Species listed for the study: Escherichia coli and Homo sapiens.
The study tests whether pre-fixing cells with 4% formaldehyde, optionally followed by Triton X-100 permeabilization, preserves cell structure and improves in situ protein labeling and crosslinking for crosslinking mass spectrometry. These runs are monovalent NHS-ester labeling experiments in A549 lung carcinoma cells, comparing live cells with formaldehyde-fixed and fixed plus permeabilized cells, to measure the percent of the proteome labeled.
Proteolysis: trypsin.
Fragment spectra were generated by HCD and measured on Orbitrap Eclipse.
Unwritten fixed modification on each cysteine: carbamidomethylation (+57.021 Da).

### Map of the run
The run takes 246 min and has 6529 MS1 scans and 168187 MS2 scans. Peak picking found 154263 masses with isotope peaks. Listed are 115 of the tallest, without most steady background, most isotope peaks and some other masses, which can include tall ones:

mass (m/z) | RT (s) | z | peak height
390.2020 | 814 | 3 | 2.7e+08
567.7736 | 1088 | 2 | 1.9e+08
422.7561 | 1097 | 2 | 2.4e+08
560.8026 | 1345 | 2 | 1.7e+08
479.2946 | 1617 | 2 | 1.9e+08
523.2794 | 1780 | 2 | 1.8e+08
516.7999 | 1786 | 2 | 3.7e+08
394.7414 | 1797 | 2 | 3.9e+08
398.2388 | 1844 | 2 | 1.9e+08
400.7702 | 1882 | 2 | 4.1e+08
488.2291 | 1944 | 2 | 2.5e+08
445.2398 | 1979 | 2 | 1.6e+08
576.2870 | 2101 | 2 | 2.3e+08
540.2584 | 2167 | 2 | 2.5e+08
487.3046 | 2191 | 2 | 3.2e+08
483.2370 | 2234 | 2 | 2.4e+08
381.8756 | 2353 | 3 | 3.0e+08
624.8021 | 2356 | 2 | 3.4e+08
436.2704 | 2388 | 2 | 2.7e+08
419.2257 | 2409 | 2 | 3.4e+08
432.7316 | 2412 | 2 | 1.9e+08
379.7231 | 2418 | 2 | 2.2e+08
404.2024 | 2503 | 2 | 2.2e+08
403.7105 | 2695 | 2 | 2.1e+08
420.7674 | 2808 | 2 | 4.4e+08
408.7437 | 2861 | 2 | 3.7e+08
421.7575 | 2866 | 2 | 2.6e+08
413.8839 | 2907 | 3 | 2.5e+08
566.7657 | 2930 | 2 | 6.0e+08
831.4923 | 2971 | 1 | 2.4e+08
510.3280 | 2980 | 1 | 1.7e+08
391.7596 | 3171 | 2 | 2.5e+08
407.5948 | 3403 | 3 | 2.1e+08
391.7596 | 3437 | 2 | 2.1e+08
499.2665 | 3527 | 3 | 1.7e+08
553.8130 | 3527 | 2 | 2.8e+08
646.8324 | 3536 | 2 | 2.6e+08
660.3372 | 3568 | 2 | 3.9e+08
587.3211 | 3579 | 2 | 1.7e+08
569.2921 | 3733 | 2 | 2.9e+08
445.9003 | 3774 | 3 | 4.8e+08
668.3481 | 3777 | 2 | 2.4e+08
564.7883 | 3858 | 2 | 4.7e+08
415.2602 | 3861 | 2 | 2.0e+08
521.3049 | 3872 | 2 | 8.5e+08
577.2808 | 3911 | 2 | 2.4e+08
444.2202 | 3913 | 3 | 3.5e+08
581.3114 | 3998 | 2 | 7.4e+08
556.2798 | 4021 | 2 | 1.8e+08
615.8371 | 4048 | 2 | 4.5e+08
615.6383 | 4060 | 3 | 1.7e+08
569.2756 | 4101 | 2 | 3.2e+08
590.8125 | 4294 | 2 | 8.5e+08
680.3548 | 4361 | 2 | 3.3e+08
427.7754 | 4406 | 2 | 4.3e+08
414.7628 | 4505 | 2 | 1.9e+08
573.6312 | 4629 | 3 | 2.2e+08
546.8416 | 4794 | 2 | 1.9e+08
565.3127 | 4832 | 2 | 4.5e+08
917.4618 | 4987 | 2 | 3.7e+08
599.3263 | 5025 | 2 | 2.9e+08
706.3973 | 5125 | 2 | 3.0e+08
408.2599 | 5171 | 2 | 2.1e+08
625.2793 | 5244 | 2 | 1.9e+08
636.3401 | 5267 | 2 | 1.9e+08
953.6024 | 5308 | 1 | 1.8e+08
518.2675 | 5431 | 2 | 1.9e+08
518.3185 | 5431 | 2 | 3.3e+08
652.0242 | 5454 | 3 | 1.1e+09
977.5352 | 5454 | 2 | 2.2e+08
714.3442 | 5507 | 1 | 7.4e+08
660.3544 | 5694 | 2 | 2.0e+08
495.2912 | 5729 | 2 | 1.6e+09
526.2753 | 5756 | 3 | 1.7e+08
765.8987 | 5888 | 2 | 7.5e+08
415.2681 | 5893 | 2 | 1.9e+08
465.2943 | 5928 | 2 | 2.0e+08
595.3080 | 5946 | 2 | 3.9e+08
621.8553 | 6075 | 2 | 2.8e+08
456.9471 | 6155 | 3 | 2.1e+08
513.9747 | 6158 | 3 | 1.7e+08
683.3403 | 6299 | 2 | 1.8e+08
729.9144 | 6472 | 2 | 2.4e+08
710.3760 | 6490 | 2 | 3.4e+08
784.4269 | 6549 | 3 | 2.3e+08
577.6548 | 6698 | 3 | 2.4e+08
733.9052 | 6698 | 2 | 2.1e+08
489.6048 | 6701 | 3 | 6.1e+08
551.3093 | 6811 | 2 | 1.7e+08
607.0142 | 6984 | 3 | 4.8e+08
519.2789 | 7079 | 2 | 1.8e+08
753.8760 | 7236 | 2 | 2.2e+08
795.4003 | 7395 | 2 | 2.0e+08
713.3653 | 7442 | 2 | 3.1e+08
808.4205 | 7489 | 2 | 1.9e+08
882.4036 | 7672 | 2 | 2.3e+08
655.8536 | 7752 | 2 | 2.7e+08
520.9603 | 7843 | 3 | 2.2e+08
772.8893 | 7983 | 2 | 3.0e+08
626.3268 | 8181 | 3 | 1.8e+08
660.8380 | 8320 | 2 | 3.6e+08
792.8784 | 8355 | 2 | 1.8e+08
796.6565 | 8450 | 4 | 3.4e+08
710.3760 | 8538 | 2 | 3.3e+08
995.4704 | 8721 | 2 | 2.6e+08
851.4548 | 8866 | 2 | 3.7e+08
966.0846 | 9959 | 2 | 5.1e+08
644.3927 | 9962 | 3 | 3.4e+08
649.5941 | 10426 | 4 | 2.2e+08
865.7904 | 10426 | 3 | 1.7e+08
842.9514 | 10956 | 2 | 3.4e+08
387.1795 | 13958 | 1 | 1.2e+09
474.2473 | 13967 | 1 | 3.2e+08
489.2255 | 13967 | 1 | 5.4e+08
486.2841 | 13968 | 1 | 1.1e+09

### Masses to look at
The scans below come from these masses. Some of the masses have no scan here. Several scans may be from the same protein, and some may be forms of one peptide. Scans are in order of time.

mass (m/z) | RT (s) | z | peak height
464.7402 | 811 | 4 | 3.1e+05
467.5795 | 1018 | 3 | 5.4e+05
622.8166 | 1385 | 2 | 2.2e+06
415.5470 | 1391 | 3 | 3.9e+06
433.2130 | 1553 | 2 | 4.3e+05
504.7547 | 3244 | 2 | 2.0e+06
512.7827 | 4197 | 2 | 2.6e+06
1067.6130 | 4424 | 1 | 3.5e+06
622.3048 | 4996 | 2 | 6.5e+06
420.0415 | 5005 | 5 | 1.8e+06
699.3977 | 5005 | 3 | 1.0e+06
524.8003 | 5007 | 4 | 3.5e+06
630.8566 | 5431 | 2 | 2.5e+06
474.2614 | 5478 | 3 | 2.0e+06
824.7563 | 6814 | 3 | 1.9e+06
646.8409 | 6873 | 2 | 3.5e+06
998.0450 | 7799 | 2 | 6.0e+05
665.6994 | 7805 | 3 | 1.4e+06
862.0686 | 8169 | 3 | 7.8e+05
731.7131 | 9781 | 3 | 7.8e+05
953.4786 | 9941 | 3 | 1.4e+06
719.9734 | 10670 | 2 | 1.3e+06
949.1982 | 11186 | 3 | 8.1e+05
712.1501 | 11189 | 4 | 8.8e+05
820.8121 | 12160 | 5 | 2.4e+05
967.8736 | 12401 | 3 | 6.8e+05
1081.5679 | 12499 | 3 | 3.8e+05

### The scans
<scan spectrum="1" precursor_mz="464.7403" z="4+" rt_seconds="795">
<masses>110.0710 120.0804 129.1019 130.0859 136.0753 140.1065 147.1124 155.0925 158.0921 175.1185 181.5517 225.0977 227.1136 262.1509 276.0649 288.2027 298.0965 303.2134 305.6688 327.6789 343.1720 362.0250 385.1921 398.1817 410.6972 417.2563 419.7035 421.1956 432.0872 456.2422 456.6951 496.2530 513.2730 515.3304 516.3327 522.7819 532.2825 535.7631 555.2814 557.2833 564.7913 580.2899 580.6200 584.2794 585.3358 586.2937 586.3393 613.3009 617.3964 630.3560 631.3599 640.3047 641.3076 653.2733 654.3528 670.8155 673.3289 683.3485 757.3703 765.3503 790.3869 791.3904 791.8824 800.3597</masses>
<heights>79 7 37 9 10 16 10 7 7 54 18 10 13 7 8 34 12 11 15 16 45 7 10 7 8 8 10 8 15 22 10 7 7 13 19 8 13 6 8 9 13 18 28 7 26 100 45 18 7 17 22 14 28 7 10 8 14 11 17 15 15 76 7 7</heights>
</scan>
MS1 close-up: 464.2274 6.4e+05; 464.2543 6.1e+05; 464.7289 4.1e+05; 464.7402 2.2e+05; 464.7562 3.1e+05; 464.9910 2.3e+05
Potential peptides: {"VSRPENEQLRN(deam)DNKR": 0.95}
Assigned peaks: 158.0921 y1-NH3, 175.1185 y1, 303.2134 y2, 398.1817 b7-NH3²⁺, 417.2563 y3, 522.7819 y8²⁺, 532.2825 y4, 557.2833 y13³⁺, 586.2937 y14³⁺, 683.3485 b6, 757.3703 y12²⁺

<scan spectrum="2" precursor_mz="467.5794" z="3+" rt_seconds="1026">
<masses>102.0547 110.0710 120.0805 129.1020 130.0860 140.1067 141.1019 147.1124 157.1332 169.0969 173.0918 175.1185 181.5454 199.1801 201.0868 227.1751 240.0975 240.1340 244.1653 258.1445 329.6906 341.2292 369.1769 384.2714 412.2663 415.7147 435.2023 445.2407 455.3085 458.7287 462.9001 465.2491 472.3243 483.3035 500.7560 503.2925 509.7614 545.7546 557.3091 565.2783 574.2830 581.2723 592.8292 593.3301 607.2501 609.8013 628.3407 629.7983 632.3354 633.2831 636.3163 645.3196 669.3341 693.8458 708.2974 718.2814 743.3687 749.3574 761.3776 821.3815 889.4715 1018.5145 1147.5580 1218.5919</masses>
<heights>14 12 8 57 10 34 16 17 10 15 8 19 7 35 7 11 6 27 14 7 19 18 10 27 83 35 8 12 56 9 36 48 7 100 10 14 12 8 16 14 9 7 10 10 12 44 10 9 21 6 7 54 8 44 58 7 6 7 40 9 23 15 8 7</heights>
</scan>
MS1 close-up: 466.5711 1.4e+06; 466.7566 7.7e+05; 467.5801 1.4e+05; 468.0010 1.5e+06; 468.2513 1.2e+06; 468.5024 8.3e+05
Potential peptides: {"ESAK(prop)VGDQAQRR": 0.40}
Assigned peaks: 102.0547 a1, 175.1185 y1, 329.6906 y5²⁺, 415.7147 y7²⁺, 465.2491 y8²⁺, 557.3091 y9²⁺, 592.8292 y10²⁺, 593.3301 y10²⁺ isotope

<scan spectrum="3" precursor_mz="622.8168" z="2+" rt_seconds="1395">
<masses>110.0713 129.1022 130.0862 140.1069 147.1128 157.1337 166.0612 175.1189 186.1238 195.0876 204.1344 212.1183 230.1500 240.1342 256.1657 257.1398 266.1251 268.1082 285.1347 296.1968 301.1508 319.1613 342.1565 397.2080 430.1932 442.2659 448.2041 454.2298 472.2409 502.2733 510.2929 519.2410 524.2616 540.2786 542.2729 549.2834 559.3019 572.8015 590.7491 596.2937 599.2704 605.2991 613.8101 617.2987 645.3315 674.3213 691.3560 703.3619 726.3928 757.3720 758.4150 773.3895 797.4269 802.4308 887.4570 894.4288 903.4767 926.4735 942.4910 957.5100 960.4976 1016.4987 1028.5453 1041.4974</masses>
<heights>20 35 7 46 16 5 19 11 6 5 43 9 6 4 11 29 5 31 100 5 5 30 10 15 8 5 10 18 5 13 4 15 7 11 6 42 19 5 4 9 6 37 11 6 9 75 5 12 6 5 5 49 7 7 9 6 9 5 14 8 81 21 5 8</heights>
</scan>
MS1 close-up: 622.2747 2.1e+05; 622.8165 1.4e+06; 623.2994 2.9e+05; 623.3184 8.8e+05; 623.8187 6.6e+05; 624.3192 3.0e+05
Potential peptides: {"ESAK(prop)VGDQAQR": 0.90}
Assigned peaks: 175.1189 y1, 442.2659 int. SAK(prop)V, 454.2298 b4-H2O, 472.2409 b4, 502.2733 y4, 549.2834 y10-H2O²⁺, 613.8101 parent-H2O²⁺, 617.2987 y5, 674.3213 y6, 773.3895 y7, 957.5100 y8, 1028.5453 y9

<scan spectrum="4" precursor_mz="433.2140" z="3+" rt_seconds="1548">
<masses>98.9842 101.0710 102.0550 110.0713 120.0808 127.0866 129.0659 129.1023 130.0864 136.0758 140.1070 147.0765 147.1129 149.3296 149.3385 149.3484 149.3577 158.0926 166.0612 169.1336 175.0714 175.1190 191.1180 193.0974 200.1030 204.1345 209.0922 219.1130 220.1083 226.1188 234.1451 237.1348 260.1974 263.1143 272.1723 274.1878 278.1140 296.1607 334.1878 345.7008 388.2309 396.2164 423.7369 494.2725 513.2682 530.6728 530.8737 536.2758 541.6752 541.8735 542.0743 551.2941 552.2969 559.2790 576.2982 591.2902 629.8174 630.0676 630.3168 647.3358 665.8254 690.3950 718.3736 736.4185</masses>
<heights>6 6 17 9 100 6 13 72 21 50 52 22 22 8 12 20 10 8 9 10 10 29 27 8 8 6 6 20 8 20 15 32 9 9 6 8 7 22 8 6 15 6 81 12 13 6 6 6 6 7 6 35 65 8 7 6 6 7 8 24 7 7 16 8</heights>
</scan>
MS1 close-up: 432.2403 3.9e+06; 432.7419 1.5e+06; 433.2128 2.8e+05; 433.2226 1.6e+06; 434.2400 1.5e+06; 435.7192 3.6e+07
Potential peptides: {"FASSEK(prop)HSYGK via the M+1 peak": 0.40}
Assigned peaks: 102.0550 immonium E, 110.0713 immonium H, 120.0808 immonium F, 129.1023 y1-H2O, 130.0864 y1-NH3, 136.0758 immonium Y, 147.1129 y1, 191.1180 a2, 204.1345 y2, 219.1130 b2, 591.2902 y5

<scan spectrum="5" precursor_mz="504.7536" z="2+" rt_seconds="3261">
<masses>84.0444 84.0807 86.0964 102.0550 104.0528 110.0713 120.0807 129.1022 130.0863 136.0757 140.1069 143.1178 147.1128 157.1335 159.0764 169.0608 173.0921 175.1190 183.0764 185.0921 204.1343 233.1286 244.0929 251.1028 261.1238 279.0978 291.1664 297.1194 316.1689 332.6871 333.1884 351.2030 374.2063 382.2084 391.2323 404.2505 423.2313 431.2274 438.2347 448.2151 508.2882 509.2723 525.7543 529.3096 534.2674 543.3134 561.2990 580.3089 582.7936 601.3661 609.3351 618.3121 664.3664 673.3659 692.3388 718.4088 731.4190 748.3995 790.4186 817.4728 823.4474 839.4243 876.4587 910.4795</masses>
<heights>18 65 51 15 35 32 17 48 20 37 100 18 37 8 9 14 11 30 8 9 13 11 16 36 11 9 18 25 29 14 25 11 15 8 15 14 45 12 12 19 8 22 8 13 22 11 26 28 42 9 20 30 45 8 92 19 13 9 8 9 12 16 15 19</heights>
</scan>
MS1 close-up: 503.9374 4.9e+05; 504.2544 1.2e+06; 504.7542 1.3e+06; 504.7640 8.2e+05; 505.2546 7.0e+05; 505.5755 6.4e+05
Potential peptides: {"(ac)-SGGTPYIGSK": 0.99}
Assigned peaks: 84.0807 immonium K-NH3, 86.0964 immonium L/I, 102.0550 a1, 129.1022 y1-H2O, 130.0863 y1-NH3, 136.0757 immonium Y, 147.1128 y1, 159.0764 a2, 169.0608 b2-H2O, 244.0929 b3, 291.1664 y3, 332.6871 y6²⁺, 374.2063 y7-H2O²⁺, 404.2505 y4, 431.2274 y9-H2O²⁺, 664.3664 y6
Another precursor seems to contribute: EANLAASFGK (2+), giving 204.1343 y2, 351.2030 y3, 438.2347 y4, 509.2723 y5, 580.3089 y6

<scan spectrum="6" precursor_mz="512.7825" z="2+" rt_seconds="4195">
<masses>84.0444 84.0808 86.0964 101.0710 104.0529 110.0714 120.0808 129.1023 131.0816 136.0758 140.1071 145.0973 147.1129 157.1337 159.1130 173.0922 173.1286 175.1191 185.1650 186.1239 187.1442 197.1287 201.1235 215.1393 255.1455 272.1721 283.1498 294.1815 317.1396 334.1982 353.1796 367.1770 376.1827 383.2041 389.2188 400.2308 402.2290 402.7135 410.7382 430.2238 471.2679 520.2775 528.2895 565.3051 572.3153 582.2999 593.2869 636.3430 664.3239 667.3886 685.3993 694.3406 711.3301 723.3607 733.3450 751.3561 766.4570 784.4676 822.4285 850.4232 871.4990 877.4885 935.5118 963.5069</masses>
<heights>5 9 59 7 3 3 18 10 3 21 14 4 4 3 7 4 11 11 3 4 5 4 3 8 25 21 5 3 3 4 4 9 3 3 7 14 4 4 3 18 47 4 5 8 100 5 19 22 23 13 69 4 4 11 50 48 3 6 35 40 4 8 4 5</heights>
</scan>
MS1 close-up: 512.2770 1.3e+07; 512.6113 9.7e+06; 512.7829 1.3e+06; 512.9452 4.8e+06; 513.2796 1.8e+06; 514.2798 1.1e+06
Potential peptides: {"FGK(prop)AYNLR": 0.75}
Assigned peaks: 86.0964 immonium L/I, 120.0808 immonium F, 136.0758 immonium Y, 175.1191 y1, 389.2188 b3, 402.2290 y6-NH3²⁺, 410.7382 y6²⁺, 565.3051 y4, 636.3430 y5, 877.4885 y7

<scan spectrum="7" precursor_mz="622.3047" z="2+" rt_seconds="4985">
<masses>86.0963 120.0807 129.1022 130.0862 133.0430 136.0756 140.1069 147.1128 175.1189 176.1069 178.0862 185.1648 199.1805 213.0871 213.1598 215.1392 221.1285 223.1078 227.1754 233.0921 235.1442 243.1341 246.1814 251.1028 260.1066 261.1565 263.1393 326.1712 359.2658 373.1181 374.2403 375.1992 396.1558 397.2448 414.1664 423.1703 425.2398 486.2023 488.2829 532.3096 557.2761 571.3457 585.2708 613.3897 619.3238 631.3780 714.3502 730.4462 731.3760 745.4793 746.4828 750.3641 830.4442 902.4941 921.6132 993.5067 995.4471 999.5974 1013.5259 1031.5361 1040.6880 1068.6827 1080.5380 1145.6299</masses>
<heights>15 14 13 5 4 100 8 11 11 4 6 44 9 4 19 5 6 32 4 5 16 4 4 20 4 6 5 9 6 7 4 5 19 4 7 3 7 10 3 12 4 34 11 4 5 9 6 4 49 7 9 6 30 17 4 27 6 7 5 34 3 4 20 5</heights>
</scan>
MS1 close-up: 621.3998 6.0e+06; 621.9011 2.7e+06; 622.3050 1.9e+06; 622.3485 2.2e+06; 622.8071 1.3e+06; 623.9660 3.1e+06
Potential peptides: {"YSYVCPDLVK": 0.99}
Assigned peaks: 86.0963 immonium L/I, 129.1022 y1-H2O, 130.0862 y1-NH3, 133.0430 immonium C(cam), 136.0756 immonium Y, 147.1128 y1, 185.1648 int. LV-CO, 213.0871 int. PD, 213.1598 int. LV, 223.1078 a2, 233.0921 b2-H2O, 235.1442 int. YV-CO, 246.1814 y2, 251.1028 b2, 260.1066 int. VC, 263.1393 int. YV, 326.1712 int. PDL, 359.2658 y3, 373.1181 int. CPD, 396.1558 b3-H2O, 414.1664 b3, 423.1703 int. YVC, 425.2398 int. PDLV, 486.2023 int. CPDL, 571.3457 y5, 714.3502 y6-NH3, 731.3760 y6, 830.4442 y7, 993.5067 y8, 1080.5380 y9
Another precursor seems to contribute: FTNMMMIGGNK (2+), giving 261.1565 y2, 375.1992 y4, 488.2829 y5, 619.3238 y6, 750.3641 y7, 995.4471 y9

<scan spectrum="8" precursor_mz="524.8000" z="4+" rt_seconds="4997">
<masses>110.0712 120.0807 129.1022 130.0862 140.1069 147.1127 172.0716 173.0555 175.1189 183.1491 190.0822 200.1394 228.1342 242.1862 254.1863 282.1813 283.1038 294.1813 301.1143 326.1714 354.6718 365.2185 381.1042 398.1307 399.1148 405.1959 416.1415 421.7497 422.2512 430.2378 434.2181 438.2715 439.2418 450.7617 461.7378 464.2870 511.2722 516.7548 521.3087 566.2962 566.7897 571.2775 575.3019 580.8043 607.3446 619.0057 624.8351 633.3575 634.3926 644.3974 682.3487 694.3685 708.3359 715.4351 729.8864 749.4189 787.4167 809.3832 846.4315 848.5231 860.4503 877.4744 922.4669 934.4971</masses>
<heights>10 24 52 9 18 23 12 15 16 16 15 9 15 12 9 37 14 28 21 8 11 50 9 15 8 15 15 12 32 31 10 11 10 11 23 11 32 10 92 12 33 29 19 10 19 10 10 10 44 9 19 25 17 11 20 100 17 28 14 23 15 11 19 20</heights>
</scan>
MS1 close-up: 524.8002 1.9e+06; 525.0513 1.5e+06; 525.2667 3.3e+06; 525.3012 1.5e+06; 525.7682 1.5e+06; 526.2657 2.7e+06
Potential peptides: {"LKPK(prop)PIDVQVITHHMQR": 0.75, "LK(prop)PKPIDVQVITHHMQR": 0.15}
The site of the modification is ambiguous.
Assigned peaks, assuming the first: 110.0712 immonium H, 175.1189 y1, 242.1862 b2, 326.1714 int. PID, 354.6718 y5²⁺, 405.1959 y6²⁺, 434.2181 y3, 461.7378 y7²⁺, 511.2722 y8²⁺, 566.2962 y9-H2O²⁺, 566.7897 y9-NH3²⁺, 571.2775 y4, 575.3019 y9²⁺, 607.3446 int. PK(prop)PID, 619.0057 y15³⁺, 624.8351 y10²⁺, 682.3487 y11²⁺, 708.3359 y5, 729.8864 y12-H2O²⁺, 787.4167 y13²⁺, 809.3832 y6, 848.5231 b7, 922.4669 y7

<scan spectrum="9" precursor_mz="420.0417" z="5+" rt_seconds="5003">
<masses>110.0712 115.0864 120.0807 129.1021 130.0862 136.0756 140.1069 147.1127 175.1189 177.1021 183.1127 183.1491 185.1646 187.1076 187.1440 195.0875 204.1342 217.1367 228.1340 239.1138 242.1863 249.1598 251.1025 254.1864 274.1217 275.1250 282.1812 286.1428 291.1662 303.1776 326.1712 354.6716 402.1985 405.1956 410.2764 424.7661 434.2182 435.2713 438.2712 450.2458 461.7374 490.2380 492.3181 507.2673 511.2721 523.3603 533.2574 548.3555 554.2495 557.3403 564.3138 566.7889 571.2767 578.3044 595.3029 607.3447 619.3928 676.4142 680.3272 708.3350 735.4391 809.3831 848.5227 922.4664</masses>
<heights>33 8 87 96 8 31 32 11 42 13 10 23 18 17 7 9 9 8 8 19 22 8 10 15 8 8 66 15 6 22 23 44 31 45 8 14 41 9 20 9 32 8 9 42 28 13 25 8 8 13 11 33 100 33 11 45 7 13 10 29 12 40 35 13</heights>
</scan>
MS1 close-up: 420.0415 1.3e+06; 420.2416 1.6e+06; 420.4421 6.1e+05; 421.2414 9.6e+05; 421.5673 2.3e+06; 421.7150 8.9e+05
Potential peptides: {"LKPK(prop)PIDVQVITHHMQR": 0.85}
Assigned peaks: 110.0712 immonium H, 175.1189 y1, 228.1340 int. VQ, 239.1138 int. TH, 242.1863 b2, 254.1864 int. PK(prop)-CO, 275.1250 int. HH, 282.1812 int. PK(prop), 286.1428 y4²⁺, 303.1776 y2, 326.1712 int. PID, 354.6716 y5²⁺, 405.1956 y6²⁺, 410.2764 int. KPK(prop), 424.7661 b7²⁺, 434.2182 y3, 461.7374 y7²⁺, 492.3181 int. PK(prop)PI, 511.2721 y8²⁺, 523.3603 b4, 554.2495 y4-NH3, 566.7889 y9-NH3²⁺, 571.2767 y4, 607.3447 int. PK(prop)PID, 708.3350 y5, 809.3831 y6, 848.5227 b7, 922.4664 y7

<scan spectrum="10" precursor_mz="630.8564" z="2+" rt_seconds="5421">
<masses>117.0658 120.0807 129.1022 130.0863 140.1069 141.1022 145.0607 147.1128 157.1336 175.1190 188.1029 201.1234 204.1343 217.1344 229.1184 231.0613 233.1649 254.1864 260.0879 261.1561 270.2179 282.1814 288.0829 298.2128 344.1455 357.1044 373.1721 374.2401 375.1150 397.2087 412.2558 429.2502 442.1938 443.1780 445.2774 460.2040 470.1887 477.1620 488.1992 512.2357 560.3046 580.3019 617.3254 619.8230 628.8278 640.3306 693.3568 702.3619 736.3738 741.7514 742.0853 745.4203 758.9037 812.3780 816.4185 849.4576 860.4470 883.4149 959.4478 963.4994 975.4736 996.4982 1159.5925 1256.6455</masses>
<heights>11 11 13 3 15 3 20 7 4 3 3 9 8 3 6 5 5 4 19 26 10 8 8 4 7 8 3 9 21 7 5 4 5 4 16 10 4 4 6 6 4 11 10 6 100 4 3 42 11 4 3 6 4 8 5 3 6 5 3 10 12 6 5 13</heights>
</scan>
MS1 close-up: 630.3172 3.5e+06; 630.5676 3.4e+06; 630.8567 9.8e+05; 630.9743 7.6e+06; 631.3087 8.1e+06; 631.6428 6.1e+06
Potential peptides: unassigned

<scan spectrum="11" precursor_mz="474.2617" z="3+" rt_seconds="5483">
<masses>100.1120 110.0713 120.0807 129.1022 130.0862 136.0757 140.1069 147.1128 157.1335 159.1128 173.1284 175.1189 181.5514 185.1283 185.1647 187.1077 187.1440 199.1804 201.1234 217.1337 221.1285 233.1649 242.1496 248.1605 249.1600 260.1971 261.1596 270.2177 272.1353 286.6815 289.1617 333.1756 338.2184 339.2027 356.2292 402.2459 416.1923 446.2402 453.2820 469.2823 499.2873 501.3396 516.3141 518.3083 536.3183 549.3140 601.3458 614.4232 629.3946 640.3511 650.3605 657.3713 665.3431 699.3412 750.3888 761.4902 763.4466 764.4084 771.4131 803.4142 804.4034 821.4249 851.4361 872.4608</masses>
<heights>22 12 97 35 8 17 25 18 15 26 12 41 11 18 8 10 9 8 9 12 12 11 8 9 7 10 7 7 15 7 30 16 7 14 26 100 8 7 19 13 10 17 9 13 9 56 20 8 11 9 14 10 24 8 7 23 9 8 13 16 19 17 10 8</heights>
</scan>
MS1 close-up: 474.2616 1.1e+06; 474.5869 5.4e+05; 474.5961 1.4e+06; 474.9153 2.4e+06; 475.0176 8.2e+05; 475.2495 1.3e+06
Potential peptides: {"KLNPFGNTFLNR": 0.99}
Assigned peaks: 120.0807 immonium F, 175.1189 y1, 233.1649 int. FL-CO, 261.1596 int. FL, 272.1353 y2-NH3, 289.1617 y2, 338.2184 b3-H2O, 339.2027 b3-NH3, 356.2292 b3, 402.2459 y3, 416.1923 int. NPFG, 453.2820 b4, 549.3140 y4, 640.3511 b6-NH3, 650.3605 y5, 657.3713 b6, 764.4084 y6, 771.4131 b7, 803.4142 y7-H2O, 804.4034 y7-NH3, 821.4249 y7, 872.4608 b8

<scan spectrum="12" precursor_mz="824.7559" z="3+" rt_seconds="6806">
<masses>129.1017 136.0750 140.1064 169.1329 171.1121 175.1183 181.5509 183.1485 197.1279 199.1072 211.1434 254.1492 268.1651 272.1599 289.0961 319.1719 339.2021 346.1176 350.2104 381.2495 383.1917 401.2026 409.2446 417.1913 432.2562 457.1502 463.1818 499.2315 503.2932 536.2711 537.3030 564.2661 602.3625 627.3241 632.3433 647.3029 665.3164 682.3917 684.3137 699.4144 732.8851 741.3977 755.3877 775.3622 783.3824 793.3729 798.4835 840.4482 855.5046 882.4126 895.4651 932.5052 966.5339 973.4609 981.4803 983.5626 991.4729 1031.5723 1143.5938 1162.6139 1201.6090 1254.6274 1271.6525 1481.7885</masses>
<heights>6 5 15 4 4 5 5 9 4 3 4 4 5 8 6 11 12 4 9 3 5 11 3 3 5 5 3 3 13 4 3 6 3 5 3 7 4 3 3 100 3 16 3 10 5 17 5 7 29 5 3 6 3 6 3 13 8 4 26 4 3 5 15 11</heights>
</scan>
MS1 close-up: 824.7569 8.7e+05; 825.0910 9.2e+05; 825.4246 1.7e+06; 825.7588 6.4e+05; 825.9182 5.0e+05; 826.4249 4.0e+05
Potential peptides: {"K(prop)SEYTQPTPIQCQGVPVALSGR": 0.50, "(prop)-KSEYTQPTPIQCQGVPVALSGR": 0.35}
The site of the modification is ambiguous.
Assigned peaks, assuming the first: 136.0750 immonium Y, 169.1329 int. VP-CO, 171.1121 int. VA, 175.1183 y1, 183.1485 int. PI-CO, 197.1279 int. VP, 199.1072 int. PT, 211.1434 int. PI, 254.1492 b2-H2O, 268.1651 int. PVA, 272.1599 b2, 289.0961 int. QC, 319.1719 y3, 339.2021 int. PIQ, 346.1176 int. CQG, 350.2104 y7²⁺, 381.2495 int. PVAL, 383.1917 b3-H2O, 401.2026 b3, 409.2446 int. PTPI, 432.2562 y4, 499.2315 int. PIQC, 503.2932 y5, 536.2711 a4, 537.3030 int. PTPIQ, 564.2661 b4, 602.3625 y6, 627.3241 y12-H2O²⁺, 647.3029 b5-H2O, 665.3164 b5, 682.3917 y7-NH3, 684.3137 int. PIQCQG, 699.4144 y7, 732.8851 y14-NH3²⁺, 741.3977 y14²⁺, 775.3622 b6-H2O, 793.3729 b6, 798.4835 y8, 840.4482 y16²⁺, 855.5046 y9, 895.4651 y17-H2O²⁺, 966.5339 y10-NH3, 973.4609 b8-H2O, 983.5626 y10, 991.4729 b8, 1143.5938 y11, 1201.6090 b10, 1254.6274 y12-NH3, 1271.6525 y12, 1481.7885 y14

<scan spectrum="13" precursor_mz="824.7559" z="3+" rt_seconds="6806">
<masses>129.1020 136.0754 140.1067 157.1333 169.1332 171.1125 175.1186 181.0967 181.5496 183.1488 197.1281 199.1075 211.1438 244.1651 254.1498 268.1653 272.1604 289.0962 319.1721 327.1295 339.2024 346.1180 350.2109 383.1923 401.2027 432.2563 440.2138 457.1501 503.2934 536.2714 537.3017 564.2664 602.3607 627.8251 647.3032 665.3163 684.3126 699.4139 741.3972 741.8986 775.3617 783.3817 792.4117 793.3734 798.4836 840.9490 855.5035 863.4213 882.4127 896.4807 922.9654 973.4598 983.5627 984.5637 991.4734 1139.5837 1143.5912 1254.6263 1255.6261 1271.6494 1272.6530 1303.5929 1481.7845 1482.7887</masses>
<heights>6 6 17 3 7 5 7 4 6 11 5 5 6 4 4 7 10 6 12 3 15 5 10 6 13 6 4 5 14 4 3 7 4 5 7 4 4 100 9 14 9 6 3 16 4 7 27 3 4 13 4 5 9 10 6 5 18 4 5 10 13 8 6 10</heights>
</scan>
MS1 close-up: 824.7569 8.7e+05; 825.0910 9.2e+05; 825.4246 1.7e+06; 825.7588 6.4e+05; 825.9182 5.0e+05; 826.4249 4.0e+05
Potential peptides: {"K(prop)SEYTQPTPIQCQGVPVALSGR": 0.70, "(prop)-KSEYTQPTPIQCQGVPVALSGR": 0.20}
The site of the modification is ambiguous.
Assigned peaks, assuming the first: 136.0754 immonium Y, 157.1333 a1, 169.1332 int. VP-CO, 171.1125 int. VA, 175.1186 y1, 181.0967 int. PT-H2O, 183.1488 int. PI-CO, 197.1281 int. VP, 199.1075 int. PT, 211.1438 int. PI, 244.1651 a2, 254.1498 b2-H2O, 268.1653 int. PVA, 272.1604 b2, 289.0962 int. QC, 319.1721 y3, 339.2024 int. PIQ, 346.1180 int. CQG, 350.2109 y7²⁺, 383.1923 b3-H2O, 401.2027 b3, 432.2563 y4, 503.2934 y5, 536.2714 a4, 537.3017 int. PTPIQ, 564.2664 b4, 602.3607 y6, 647.3032 b5-H2O, 665.3163 b5, 684.3126 int. PIQCQG, 699.4139 y7, 741.3972 y14²⁺, 741.8986 y14²⁺ isotope, 775.3617 b6-H2O, 793.3734 b6, 798.4836 y8, 855.5035 y9, 973.4598 b8-H2O, 983.5627 y10, 984.5637 y10 isotope, 991.4734 b8, 1143.5912 y11, 1254.6263 y12-NH3, 1255.6261 y12-NH3 isotope, 1271.6494 y12, 1272.6530 y12 isotope, 1481.7845 y14, 1482.7887 y14 isotope

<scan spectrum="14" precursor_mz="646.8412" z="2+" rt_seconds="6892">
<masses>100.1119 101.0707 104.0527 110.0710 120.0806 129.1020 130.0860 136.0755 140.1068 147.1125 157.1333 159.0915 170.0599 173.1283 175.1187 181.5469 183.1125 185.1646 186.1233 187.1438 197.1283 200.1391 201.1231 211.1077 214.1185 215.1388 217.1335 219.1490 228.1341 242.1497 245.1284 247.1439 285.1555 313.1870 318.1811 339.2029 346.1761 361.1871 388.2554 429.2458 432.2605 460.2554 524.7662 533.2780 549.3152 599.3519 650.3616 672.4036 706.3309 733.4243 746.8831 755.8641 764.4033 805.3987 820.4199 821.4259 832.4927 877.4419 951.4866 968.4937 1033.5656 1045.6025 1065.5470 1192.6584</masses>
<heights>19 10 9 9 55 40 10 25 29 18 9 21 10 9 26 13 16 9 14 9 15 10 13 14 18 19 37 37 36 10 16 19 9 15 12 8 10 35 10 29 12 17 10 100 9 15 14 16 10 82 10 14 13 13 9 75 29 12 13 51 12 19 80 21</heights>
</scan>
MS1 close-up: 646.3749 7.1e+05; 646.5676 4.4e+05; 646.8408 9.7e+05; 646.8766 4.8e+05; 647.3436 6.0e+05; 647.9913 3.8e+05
Against scan 11, the neutral mass is about 128.10 Da lighter. Shared peaks include scan 11's y1, y4, y5, y6 and y7. Moved by the same mass: that scan's b3 to 228.1341 (b2 here).
Potential peptides: {"LNPFGNTFLNR": 0.99}
Assigned peaks: 120.0806 immonium F, 175.1187 y1, 200.1391 a2, 211.1077 b2-NH3, 228.1341 b2, 524.7662 y9-NH3²⁺, 533.2780 y9²⁺, 549.3152 y4, 650.3616 y5, 764.4033 y6, 821.4259 y7, 968.4937 y8, 1065.5470 y9

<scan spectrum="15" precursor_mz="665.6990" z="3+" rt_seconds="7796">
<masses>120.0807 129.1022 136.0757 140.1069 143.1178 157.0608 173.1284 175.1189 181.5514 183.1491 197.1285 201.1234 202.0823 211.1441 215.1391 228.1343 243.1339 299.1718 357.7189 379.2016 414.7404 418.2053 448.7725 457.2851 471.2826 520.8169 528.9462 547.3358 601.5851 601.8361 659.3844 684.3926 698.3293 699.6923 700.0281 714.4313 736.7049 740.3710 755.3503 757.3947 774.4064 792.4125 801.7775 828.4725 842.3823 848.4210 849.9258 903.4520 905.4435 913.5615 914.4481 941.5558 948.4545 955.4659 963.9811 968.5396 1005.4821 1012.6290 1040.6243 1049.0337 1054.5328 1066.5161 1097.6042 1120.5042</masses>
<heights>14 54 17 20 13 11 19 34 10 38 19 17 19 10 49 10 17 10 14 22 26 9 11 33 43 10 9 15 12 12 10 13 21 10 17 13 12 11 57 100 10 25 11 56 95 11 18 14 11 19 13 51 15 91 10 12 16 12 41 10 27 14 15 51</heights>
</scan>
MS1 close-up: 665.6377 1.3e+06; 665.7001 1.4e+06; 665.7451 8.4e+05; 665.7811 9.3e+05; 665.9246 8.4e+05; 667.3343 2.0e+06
Potential peptides: {"RPLYK(prop)NIVLSGGSTMFR": 0.85}
Assigned peaks: 120.0807 immonium F, 136.0757 immonium Y, 173.1284 int. LS-CO, 175.1189 y1, 183.1491 int. PL-CO, 201.1234 int. LS, 202.0823 int. SGG, 211.1441 int. PL, 228.1343 int. NI, 299.1718 int. K(prop)N, 357.7189 b5²⁺, 414.7404 b6²⁺, 471.2826 b7²⁺, 520.8169 b8²⁺, 698.3293 y6, 714.4313 b5, 755.3503 y7, 828.4725 b6, 842.3823 y8, 913.5615 a7, 941.5558 b7, 955.4659 y9, 1012.6290 a8, 1040.6243 b8, 1054.5328 y10

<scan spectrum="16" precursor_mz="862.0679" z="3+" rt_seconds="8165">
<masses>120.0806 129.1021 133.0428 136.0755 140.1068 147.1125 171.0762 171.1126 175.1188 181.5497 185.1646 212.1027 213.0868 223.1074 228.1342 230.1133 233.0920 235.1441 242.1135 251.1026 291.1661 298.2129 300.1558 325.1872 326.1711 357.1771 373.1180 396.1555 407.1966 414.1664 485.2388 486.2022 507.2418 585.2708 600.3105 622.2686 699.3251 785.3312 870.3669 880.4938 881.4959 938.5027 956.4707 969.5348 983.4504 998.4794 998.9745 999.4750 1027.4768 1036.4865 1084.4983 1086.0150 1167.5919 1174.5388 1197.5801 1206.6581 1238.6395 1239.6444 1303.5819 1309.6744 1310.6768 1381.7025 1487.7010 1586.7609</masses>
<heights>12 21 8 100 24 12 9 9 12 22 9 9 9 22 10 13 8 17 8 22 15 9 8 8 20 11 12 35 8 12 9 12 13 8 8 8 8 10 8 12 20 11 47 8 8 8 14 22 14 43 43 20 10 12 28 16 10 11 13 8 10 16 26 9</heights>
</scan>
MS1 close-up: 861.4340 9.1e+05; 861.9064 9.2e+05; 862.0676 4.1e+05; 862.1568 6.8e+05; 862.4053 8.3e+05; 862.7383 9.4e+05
Compared with scan 7, the neutral mass is about 1340.59 Da heavier. Recurring here: scan 7's b2, b3 and y1. Shifted by that mass: scan 7's y2 to 1586.7609 (y13 here).
Potential peptides: {"YSYVCPDLVK(prop)EFNKYDTDGSK": 0.90}
Assigned peaks: 120.0806 immonium F, 129.1021 y1-H2O, 133.0428 immonium C(cam), 136.0755 immonium Y, 147.1125 y1, 213.0868 int. PD, 223.1074 a2, 233.0920 b2-H2O, 251.1026 b2, 291.1661 y3, 326.1711 int. PDL, 373.1180 int. CPD, 396.1555 b3-H2O, 414.1664 b3, 486.2022 int. CPDL, 507.2418 y5, 622.2686 y6, 785.3312 y7, 956.4707 y16²⁺, 1027.4768 y9, 1036.4865 y17²⁺, 1086.0150 y18²⁺, 1174.5388 y10, 1303.5819 y11, 1487.7010 y12, 1586.7609 y13

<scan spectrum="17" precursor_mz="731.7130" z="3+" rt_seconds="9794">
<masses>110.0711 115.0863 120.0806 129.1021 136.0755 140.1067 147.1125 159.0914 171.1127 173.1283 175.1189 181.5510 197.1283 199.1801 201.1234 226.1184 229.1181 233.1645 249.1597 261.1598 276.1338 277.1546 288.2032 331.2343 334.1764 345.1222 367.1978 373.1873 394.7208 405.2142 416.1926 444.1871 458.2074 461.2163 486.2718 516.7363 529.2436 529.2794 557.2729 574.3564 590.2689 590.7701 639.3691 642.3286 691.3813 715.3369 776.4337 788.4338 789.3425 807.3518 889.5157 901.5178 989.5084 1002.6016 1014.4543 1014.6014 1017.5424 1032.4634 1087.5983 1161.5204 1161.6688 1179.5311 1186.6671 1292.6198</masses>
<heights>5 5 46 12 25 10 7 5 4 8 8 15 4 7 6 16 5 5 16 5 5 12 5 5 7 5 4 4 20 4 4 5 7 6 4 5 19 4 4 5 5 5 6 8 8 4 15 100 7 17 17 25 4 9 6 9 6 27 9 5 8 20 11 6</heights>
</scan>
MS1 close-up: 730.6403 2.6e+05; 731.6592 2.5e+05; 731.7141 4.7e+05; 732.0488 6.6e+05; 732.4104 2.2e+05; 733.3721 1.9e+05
Potential peptides: {"LGYAGN(deam)TEPQFIIPSCIAIK": 0.95}
Assigned peaks: 120.0806 immonium F, 129.1021 y1-H2O, 136.0755 immonium Y, 147.1125 y1, 171.1127 b2, 226.1184 int. PQ, 233.1645 int. FI-CO, 261.1598 int. FI, 276.1338 int. QF, 331.2343 y3, 334.1764 b3, 345.1222 int. PSC, 373.1873 int. PQF, 394.7208 y7²⁺, 405.2142 b4, 458.2074 int. IPSC, 486.2718 int. PQFI, 529.2436 int. PSCIA, 642.3286 int. PSCIAI, 691.3813 y6, 788.4338 y7, 789.3425 b8-H2O, 807.3518 b8, 901.5178 y8, 1014.4543 b10-H2O, 1014.6014 y9, 1032.4634 b10, 1161.5204 b11-H2O, 1161.6688 y10, 1179.5311 b11, 1292.6198 b12

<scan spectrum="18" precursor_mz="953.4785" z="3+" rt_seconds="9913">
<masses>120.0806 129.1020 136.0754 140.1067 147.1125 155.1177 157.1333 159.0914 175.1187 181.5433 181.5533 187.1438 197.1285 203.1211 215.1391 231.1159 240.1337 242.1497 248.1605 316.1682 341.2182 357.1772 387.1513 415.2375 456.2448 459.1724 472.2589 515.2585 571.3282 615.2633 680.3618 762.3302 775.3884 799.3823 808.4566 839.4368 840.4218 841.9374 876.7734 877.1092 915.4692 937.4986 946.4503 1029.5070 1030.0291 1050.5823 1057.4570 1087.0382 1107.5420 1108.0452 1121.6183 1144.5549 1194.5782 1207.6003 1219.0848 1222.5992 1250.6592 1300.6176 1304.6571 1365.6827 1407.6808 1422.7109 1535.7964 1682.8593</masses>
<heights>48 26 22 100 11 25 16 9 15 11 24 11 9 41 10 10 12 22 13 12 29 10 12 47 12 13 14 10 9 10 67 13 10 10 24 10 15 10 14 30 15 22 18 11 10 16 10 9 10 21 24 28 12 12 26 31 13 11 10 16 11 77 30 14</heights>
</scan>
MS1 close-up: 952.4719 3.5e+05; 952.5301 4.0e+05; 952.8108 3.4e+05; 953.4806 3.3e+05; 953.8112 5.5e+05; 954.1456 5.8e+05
Potential peptides: {"VMK(prop)GVDDLDFFIGDEAIEKPTYATK": 0.90}
Assigned peaks: 120.0806 immonium F, 129.1020 y1-H2O, 136.0754 immonium Y, 147.1125 y1, 203.1211 a2, 231.1159 b2, 242.1497 int. K(prop)G, 248.1605 y2, 316.1682 int. MK(prop), 341.2182 int. K(prop)GV, 387.1513 int. GVDD, 415.2375 b3, 456.2448 int. K(prop)GVD, 459.1724 int. DDLD, 472.2589 b4, 571.3282 b5, 680.3618 y6, 808.4566 y7, 841.9374 y15²⁺, 876.7734 y23³⁺, 877.1092 y23³⁺ isotope, 915.4692 y16²⁺, 937.4986 y8, 1050.5823 y9, 1087.0382 y19²⁺, 1121.6183 y10, 1144.5549 y20²⁺, 1222.5992 y22²⁺, 1250.6592 y11, 1365.6827 y12, 1422.7109 y13, 1535.7964 y14, 1682.8593 y15

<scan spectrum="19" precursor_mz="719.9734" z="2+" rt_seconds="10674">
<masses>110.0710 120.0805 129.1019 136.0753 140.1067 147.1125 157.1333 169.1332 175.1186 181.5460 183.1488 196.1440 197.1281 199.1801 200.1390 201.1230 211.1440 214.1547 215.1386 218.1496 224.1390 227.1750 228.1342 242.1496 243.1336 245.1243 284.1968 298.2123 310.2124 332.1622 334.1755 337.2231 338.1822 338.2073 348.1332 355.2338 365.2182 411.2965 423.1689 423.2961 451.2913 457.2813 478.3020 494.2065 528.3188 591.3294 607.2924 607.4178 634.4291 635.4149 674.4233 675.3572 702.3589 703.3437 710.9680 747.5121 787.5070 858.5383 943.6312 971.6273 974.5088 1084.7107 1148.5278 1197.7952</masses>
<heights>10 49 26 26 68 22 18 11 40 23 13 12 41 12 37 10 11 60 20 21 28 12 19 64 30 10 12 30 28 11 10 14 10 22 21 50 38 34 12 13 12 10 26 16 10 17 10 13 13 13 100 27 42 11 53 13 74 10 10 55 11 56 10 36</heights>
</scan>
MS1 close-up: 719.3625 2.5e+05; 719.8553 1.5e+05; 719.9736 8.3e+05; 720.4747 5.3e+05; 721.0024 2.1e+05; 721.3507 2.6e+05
Potential peptides: {"QLILK(prop)LPVIFAK": 0.90}
Assigned peaks: 120.0805 immonium F, 129.1019 y1-H2O, 147.1125 y1, 169.1332 int. PV-CO, 183.1488 int. LP-CO, 197.1281 int. PV, 199.1801 int. LI-CO, 200.1390 y2-H2O, 201.1230 y2-NH3, 211.1440 int. LP, 214.1547 a2, 218.1496 y2, 224.1390 b2-H2O, 227.1750 int. LI, 242.1496 b2, 298.2123 int. LK(prop), 310.2124 int. LPV, 337.2231 b3-H2O, 338.2073 b3-NH3, 355.2338 b3, 365.2182 y3, 411.2965 int. ILK(prop), 423.2961 int. LPVI, 451.2913 b4-NH3, 457.2813 int. PVIF, 478.3020 y4, 528.3188 int. PVIFA, 634.4291 b5-H2O, 635.4149 b5-NH3, 674.4233 y6, 710.9680 parent-H2O²⁺, 747.5121 b6-H2O, 787.5070 y7, 943.6312 b8-H2O, 971.6273 y8, 1084.7107 y9, 1197.7952 y10

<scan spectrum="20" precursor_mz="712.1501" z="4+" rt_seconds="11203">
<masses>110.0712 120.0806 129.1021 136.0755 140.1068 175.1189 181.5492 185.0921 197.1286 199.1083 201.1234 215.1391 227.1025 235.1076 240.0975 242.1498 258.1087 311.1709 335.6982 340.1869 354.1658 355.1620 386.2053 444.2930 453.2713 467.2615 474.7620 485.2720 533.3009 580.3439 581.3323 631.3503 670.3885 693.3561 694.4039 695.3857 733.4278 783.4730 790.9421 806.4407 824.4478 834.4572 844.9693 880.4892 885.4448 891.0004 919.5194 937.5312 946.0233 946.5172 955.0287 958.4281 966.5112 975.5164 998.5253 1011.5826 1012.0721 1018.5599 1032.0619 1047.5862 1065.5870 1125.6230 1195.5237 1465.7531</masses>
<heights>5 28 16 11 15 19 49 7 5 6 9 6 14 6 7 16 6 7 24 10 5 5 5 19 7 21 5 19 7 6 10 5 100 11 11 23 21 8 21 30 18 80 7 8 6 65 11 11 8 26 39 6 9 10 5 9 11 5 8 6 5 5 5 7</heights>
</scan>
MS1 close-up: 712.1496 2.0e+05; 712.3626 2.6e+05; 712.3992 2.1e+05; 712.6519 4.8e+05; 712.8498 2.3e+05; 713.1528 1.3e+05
Potential peptides: {"EQKVPEILQLSDALRDNILPELGVR": 0.99}
Assigned peaks: 175.1189 y1, 185.0921 b3-NH3²⁺, 197.1286 int. VP, 199.1083 int. PE-CO, 201.1234 int. LS, 227.1025 int. PE, 240.0975 b2-H2O, 242.1498 int. LQ, 258.1087 b2, 335.6982 y6²⁺, 340.1869 int. PEI, 386.2053 b3, 444.2930 y4, 453.2713 int. PEIL, 467.2615 b4-H2O, 485.2720 b4, 533.3009 b9²⁺, 581.3323 b10-NH3²⁺, 670.3885 y6, 693.3561 b6-H2O, 733.4278 y13²⁺, 783.4730 y7, 790.9421 y14²⁺, 806.4407 b7-H2O, 824.4478 b7, 834.4572 y15²⁺, 891.0004 y16²⁺, 919.5194 b8-H2O, 937.5312 b8, 946.0233 y17-H2O²⁺, 946.5172 y17-NH3²⁺, 955.0287 y17²⁺, 966.5112 b17-H2O²⁺, 975.5164 b17²⁺, 1032.0619 b18²⁺, 1047.5862 b9-H2O, 1065.5870 b9, 1125.6230 y10

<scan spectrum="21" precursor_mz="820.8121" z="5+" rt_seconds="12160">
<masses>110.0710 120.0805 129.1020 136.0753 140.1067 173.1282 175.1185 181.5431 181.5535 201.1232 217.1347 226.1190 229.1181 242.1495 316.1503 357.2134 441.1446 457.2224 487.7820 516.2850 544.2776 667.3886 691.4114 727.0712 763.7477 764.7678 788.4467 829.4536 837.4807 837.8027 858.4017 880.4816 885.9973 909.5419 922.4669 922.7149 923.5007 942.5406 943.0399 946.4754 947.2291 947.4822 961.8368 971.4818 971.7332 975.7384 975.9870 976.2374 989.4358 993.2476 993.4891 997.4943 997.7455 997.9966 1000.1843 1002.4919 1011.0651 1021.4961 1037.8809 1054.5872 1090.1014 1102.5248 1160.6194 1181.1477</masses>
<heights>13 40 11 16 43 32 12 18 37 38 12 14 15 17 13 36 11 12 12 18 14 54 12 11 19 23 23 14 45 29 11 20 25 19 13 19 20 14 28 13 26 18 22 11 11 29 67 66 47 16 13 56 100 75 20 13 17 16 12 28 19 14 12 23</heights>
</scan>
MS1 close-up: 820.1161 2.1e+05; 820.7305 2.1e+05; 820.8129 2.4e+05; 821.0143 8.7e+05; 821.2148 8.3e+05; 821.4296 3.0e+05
Potential peptides: {"LSDVDRDGMLDDEEFALASHLIEAK(prop)LEGHGLPANLPR": 0.50}
Assigned peaks: 110.0710 immonium H, 120.0805 immonium F, 173.1282 a2, 175.1185 y1, 201.1232 b2, 316.1503 b3, 487.7820 y9²⁺, 516.2850 y10²⁺, 667.3886 y6, 727.0712 y20³⁺, 764.7678 y21³⁺, 788.4467 y22³⁺, 829.4536 y15²⁺, 858.4017 b8, 880.4816 y24³⁺, 885.9973 y16²⁺, 923.5007 y25³⁺, 942.5406 y17²⁺, 943.0399 y17²⁺ isotope, 961.8368 y26³⁺, 989.4358 b9, 1000.1843 y27³⁺, 1011.0651 y18²⁺, 1037.8809 y28³⁺, 1054.5872 y19²⁺, 1090.1014 y20²⁺, 1102.5248 b10, 1160.6194 y11

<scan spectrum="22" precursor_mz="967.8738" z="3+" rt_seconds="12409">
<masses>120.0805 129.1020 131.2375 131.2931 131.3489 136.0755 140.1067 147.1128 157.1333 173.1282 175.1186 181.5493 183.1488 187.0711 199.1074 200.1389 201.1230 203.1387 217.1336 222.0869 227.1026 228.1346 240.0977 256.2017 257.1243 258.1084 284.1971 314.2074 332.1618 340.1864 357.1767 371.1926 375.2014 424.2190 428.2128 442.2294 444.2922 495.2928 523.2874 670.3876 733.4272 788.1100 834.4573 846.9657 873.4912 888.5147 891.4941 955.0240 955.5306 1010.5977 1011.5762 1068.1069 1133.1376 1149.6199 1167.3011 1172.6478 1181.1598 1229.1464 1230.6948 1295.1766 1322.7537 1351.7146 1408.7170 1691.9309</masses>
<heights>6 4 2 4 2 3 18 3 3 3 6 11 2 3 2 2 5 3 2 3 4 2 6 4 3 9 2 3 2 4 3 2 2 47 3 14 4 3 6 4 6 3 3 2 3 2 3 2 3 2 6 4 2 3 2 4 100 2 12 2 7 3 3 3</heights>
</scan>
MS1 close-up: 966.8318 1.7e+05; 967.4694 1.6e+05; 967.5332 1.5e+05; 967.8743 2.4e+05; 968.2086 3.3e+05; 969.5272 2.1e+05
Relative to scan 20, the neutral mass is about 56.03 Da heavier. The peaks in common include scan 20's b2, y1, y4, y6, y13²⁺, y15²⁺ and y17²⁺. Moved by the same mass: that scan's b3 to 442.2294.
Potential peptides: {"EQK(prop)VPEILQLSDALRDNILPELGVR": 0.90}
Assigned peaks: 173.1282 int. LS-CO, 175.1186 y1, 187.0711 int. DA, 199.1074 int. PE-CO, 200.1389 int. NI-CO, 201.1230 int. LS, 227.1026 int. PE, 228.1346 int. NI, 240.0977 b2-H2O, 256.2017 int. K(prop)V-CO, 258.1084 b2, 284.1971 int. K(prop)V, 340.1864 int. PEI, 424.2190 b3-H2O, 442.2294 b3, 444.2922 y4, 523.2874 b4-H2O, 670.3876 y6, 733.4272 y13²⁺, 834.4573 y15²⁺, 955.0240 y17²⁺, 955.5306 y17²⁺ isotope, 1010.5977 y9, 1011.5762 y18²⁺, 1068.1069 y19²⁺, 1172.6478 y21-NH3²⁺, 1181.1598 y21²⁺, 1230.6948 y22²⁺, 1322.7537 y23²⁺

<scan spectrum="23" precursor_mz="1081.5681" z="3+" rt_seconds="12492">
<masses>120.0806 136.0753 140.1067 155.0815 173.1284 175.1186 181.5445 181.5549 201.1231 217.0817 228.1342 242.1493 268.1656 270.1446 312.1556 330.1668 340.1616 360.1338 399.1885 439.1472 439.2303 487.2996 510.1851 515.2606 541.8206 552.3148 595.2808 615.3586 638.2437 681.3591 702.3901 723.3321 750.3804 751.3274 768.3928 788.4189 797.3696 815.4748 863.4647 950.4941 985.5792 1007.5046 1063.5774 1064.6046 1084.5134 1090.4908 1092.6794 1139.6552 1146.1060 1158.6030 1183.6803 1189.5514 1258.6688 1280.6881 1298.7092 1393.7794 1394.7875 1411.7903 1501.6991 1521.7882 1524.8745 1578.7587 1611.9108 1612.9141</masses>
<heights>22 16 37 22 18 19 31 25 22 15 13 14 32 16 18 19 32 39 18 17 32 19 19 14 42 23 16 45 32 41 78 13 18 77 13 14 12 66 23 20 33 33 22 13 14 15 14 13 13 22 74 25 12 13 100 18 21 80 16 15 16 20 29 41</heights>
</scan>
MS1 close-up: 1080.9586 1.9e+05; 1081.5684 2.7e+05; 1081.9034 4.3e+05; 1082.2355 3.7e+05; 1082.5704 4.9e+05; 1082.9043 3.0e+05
Potential peptides: {"FMCAQLPNQVLESISIIDTPGILSGAK(prop)QR": 0.90}
Assigned peaks: 120.0806 immonium F, 155.0815 int. PG, 173.1284 int. SI-CO, 175.1186 y1, 201.1231 int. SI, 217.0817 int. ES, 228.1342 int. QV, 242.1493 int. QL, 268.1656 int. PGI, 312.1556 int. LES-H2O, 330.1668 int. LES, 340.1616 int. PNQ, 360.1338 int. CAQ, 439.1472 b3, 439.2303 int. PNQV, 487.2996 y3, 510.1851 b4, 541.8206 y10²⁺, 552.3148 int. PNQVL, 615.3586 y5, 638.2437 b5, 681.3591 int. PNQVLE, 702.3901 y6, 723.3321 a6, 751.3274 b6, 815.4748 y7, 985.5792 y9, 1090.4908 b9, 1183.6803 y11, 1189.5514 b10, 1280.6881 y12-H2O, 1298.7092 y12, 1393.7794 y13-H2O, 1394.7875 y13-H2O isotope, 1411.7903 y13, 1524.8745 y14, 1611.9108 y15, 1612.9141 y15 isotope

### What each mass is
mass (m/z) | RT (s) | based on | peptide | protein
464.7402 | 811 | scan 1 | VSRPENEQLRN(deam)DNKR | LSM14A
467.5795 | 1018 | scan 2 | ESAK(prop)VGDQAQRR (only a guess) | ACTR3, if the peptide is right
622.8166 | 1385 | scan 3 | ESAK(prop)VGDQAQR | ACTR3
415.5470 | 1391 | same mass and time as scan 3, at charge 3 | ESAK(prop)VGDQAQR | ACTR3
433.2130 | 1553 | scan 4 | FASSEK(prop)HSYGK via the M+1 peak (only a guess) | CARS1, if the peptide is right
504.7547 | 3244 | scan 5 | (ac)-SGGTPYIGSK | LSM14A
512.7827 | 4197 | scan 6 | FGK(prop)AYNLR (uncertain) | DDX42, if the peptide is right
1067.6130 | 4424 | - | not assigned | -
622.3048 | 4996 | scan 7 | YSYVCPDLVK | ACTR3
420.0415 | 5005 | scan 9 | LKPK(prop)PIDVQVITHHMQR | ACTR3
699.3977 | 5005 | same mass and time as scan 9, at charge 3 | LKPK(prop)PIDVQVITHHMQR | ACTR3
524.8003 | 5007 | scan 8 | LKPK(prop)PIDVQVITHHMQR (site uncertain) | ACTR3
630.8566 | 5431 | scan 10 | not assigned | -
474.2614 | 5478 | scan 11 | KLNPFGNTFLNR | EHD2
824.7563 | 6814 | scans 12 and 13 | K(prop)SEYTQPTPIQCQGVPVALSGR (site uncertain) | DDX42
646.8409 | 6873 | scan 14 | LNPFGNTFLNR | EHD2
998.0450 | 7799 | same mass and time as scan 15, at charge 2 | RPLYK(prop)NIVLSGGSTMFR | ACTR3
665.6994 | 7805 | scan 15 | RPLYK(prop)NIVLSGGSTMFR | ACTR3
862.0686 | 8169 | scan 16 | YSYVCPDLVK(prop)EFNKYDTDGSK | ACTR3
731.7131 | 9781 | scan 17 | LGYAGN(deam)TEPQFIIPSCIAIK | ACTR3
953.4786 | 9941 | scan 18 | VMK(prop)GVDDLDFFIGDEAIEKPTYATK | ACTR3
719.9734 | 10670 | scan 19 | QLILK(prop)LPVIFAK | EHD2
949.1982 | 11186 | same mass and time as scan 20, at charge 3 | EQKVPEILQLSDALRDNILPELGVR | CARS1
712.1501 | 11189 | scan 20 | EQKVPEILQLSDALRDNILPELGVR | CARS1
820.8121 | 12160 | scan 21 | LSDVDRDGMLDDEEFALASHLIEAK(prop)LEGHGLPANLPR (uncertain) | EHD2, if the peptide is right
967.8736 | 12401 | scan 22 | EQK(prop)VPEILQLSDALRDNILPELGVR | CARS1
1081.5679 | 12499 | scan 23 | FMCAQLPNQVLESISIIDTPGILSGAK(prop)QR | EHD2

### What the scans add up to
- Scans 1 and 5: 2 peptides of Protein LSM14 homolog A (LSM14A, Q8ND56). These scans cover residues 2-11 and 244-258 of its 463 residues.
- Scans 3, 7, 8, 9, 15, 16, 17 and 18: 7 peptides of Actin-related protein 3 (ACTR3, P61158). These scans cover residues 19-49, 51-75, 231-251, 313-329 and 358-374 of its 418 residues. Scan 2 may belong here too.
- Scans 11, 14, 19 and 23: 4 peptides of EH domain-containing protein 2 (EHD2, Q9NZN4). These scans cover residues 124-164 and 330-341 of its 543 residues. Scan 21 may belong here too.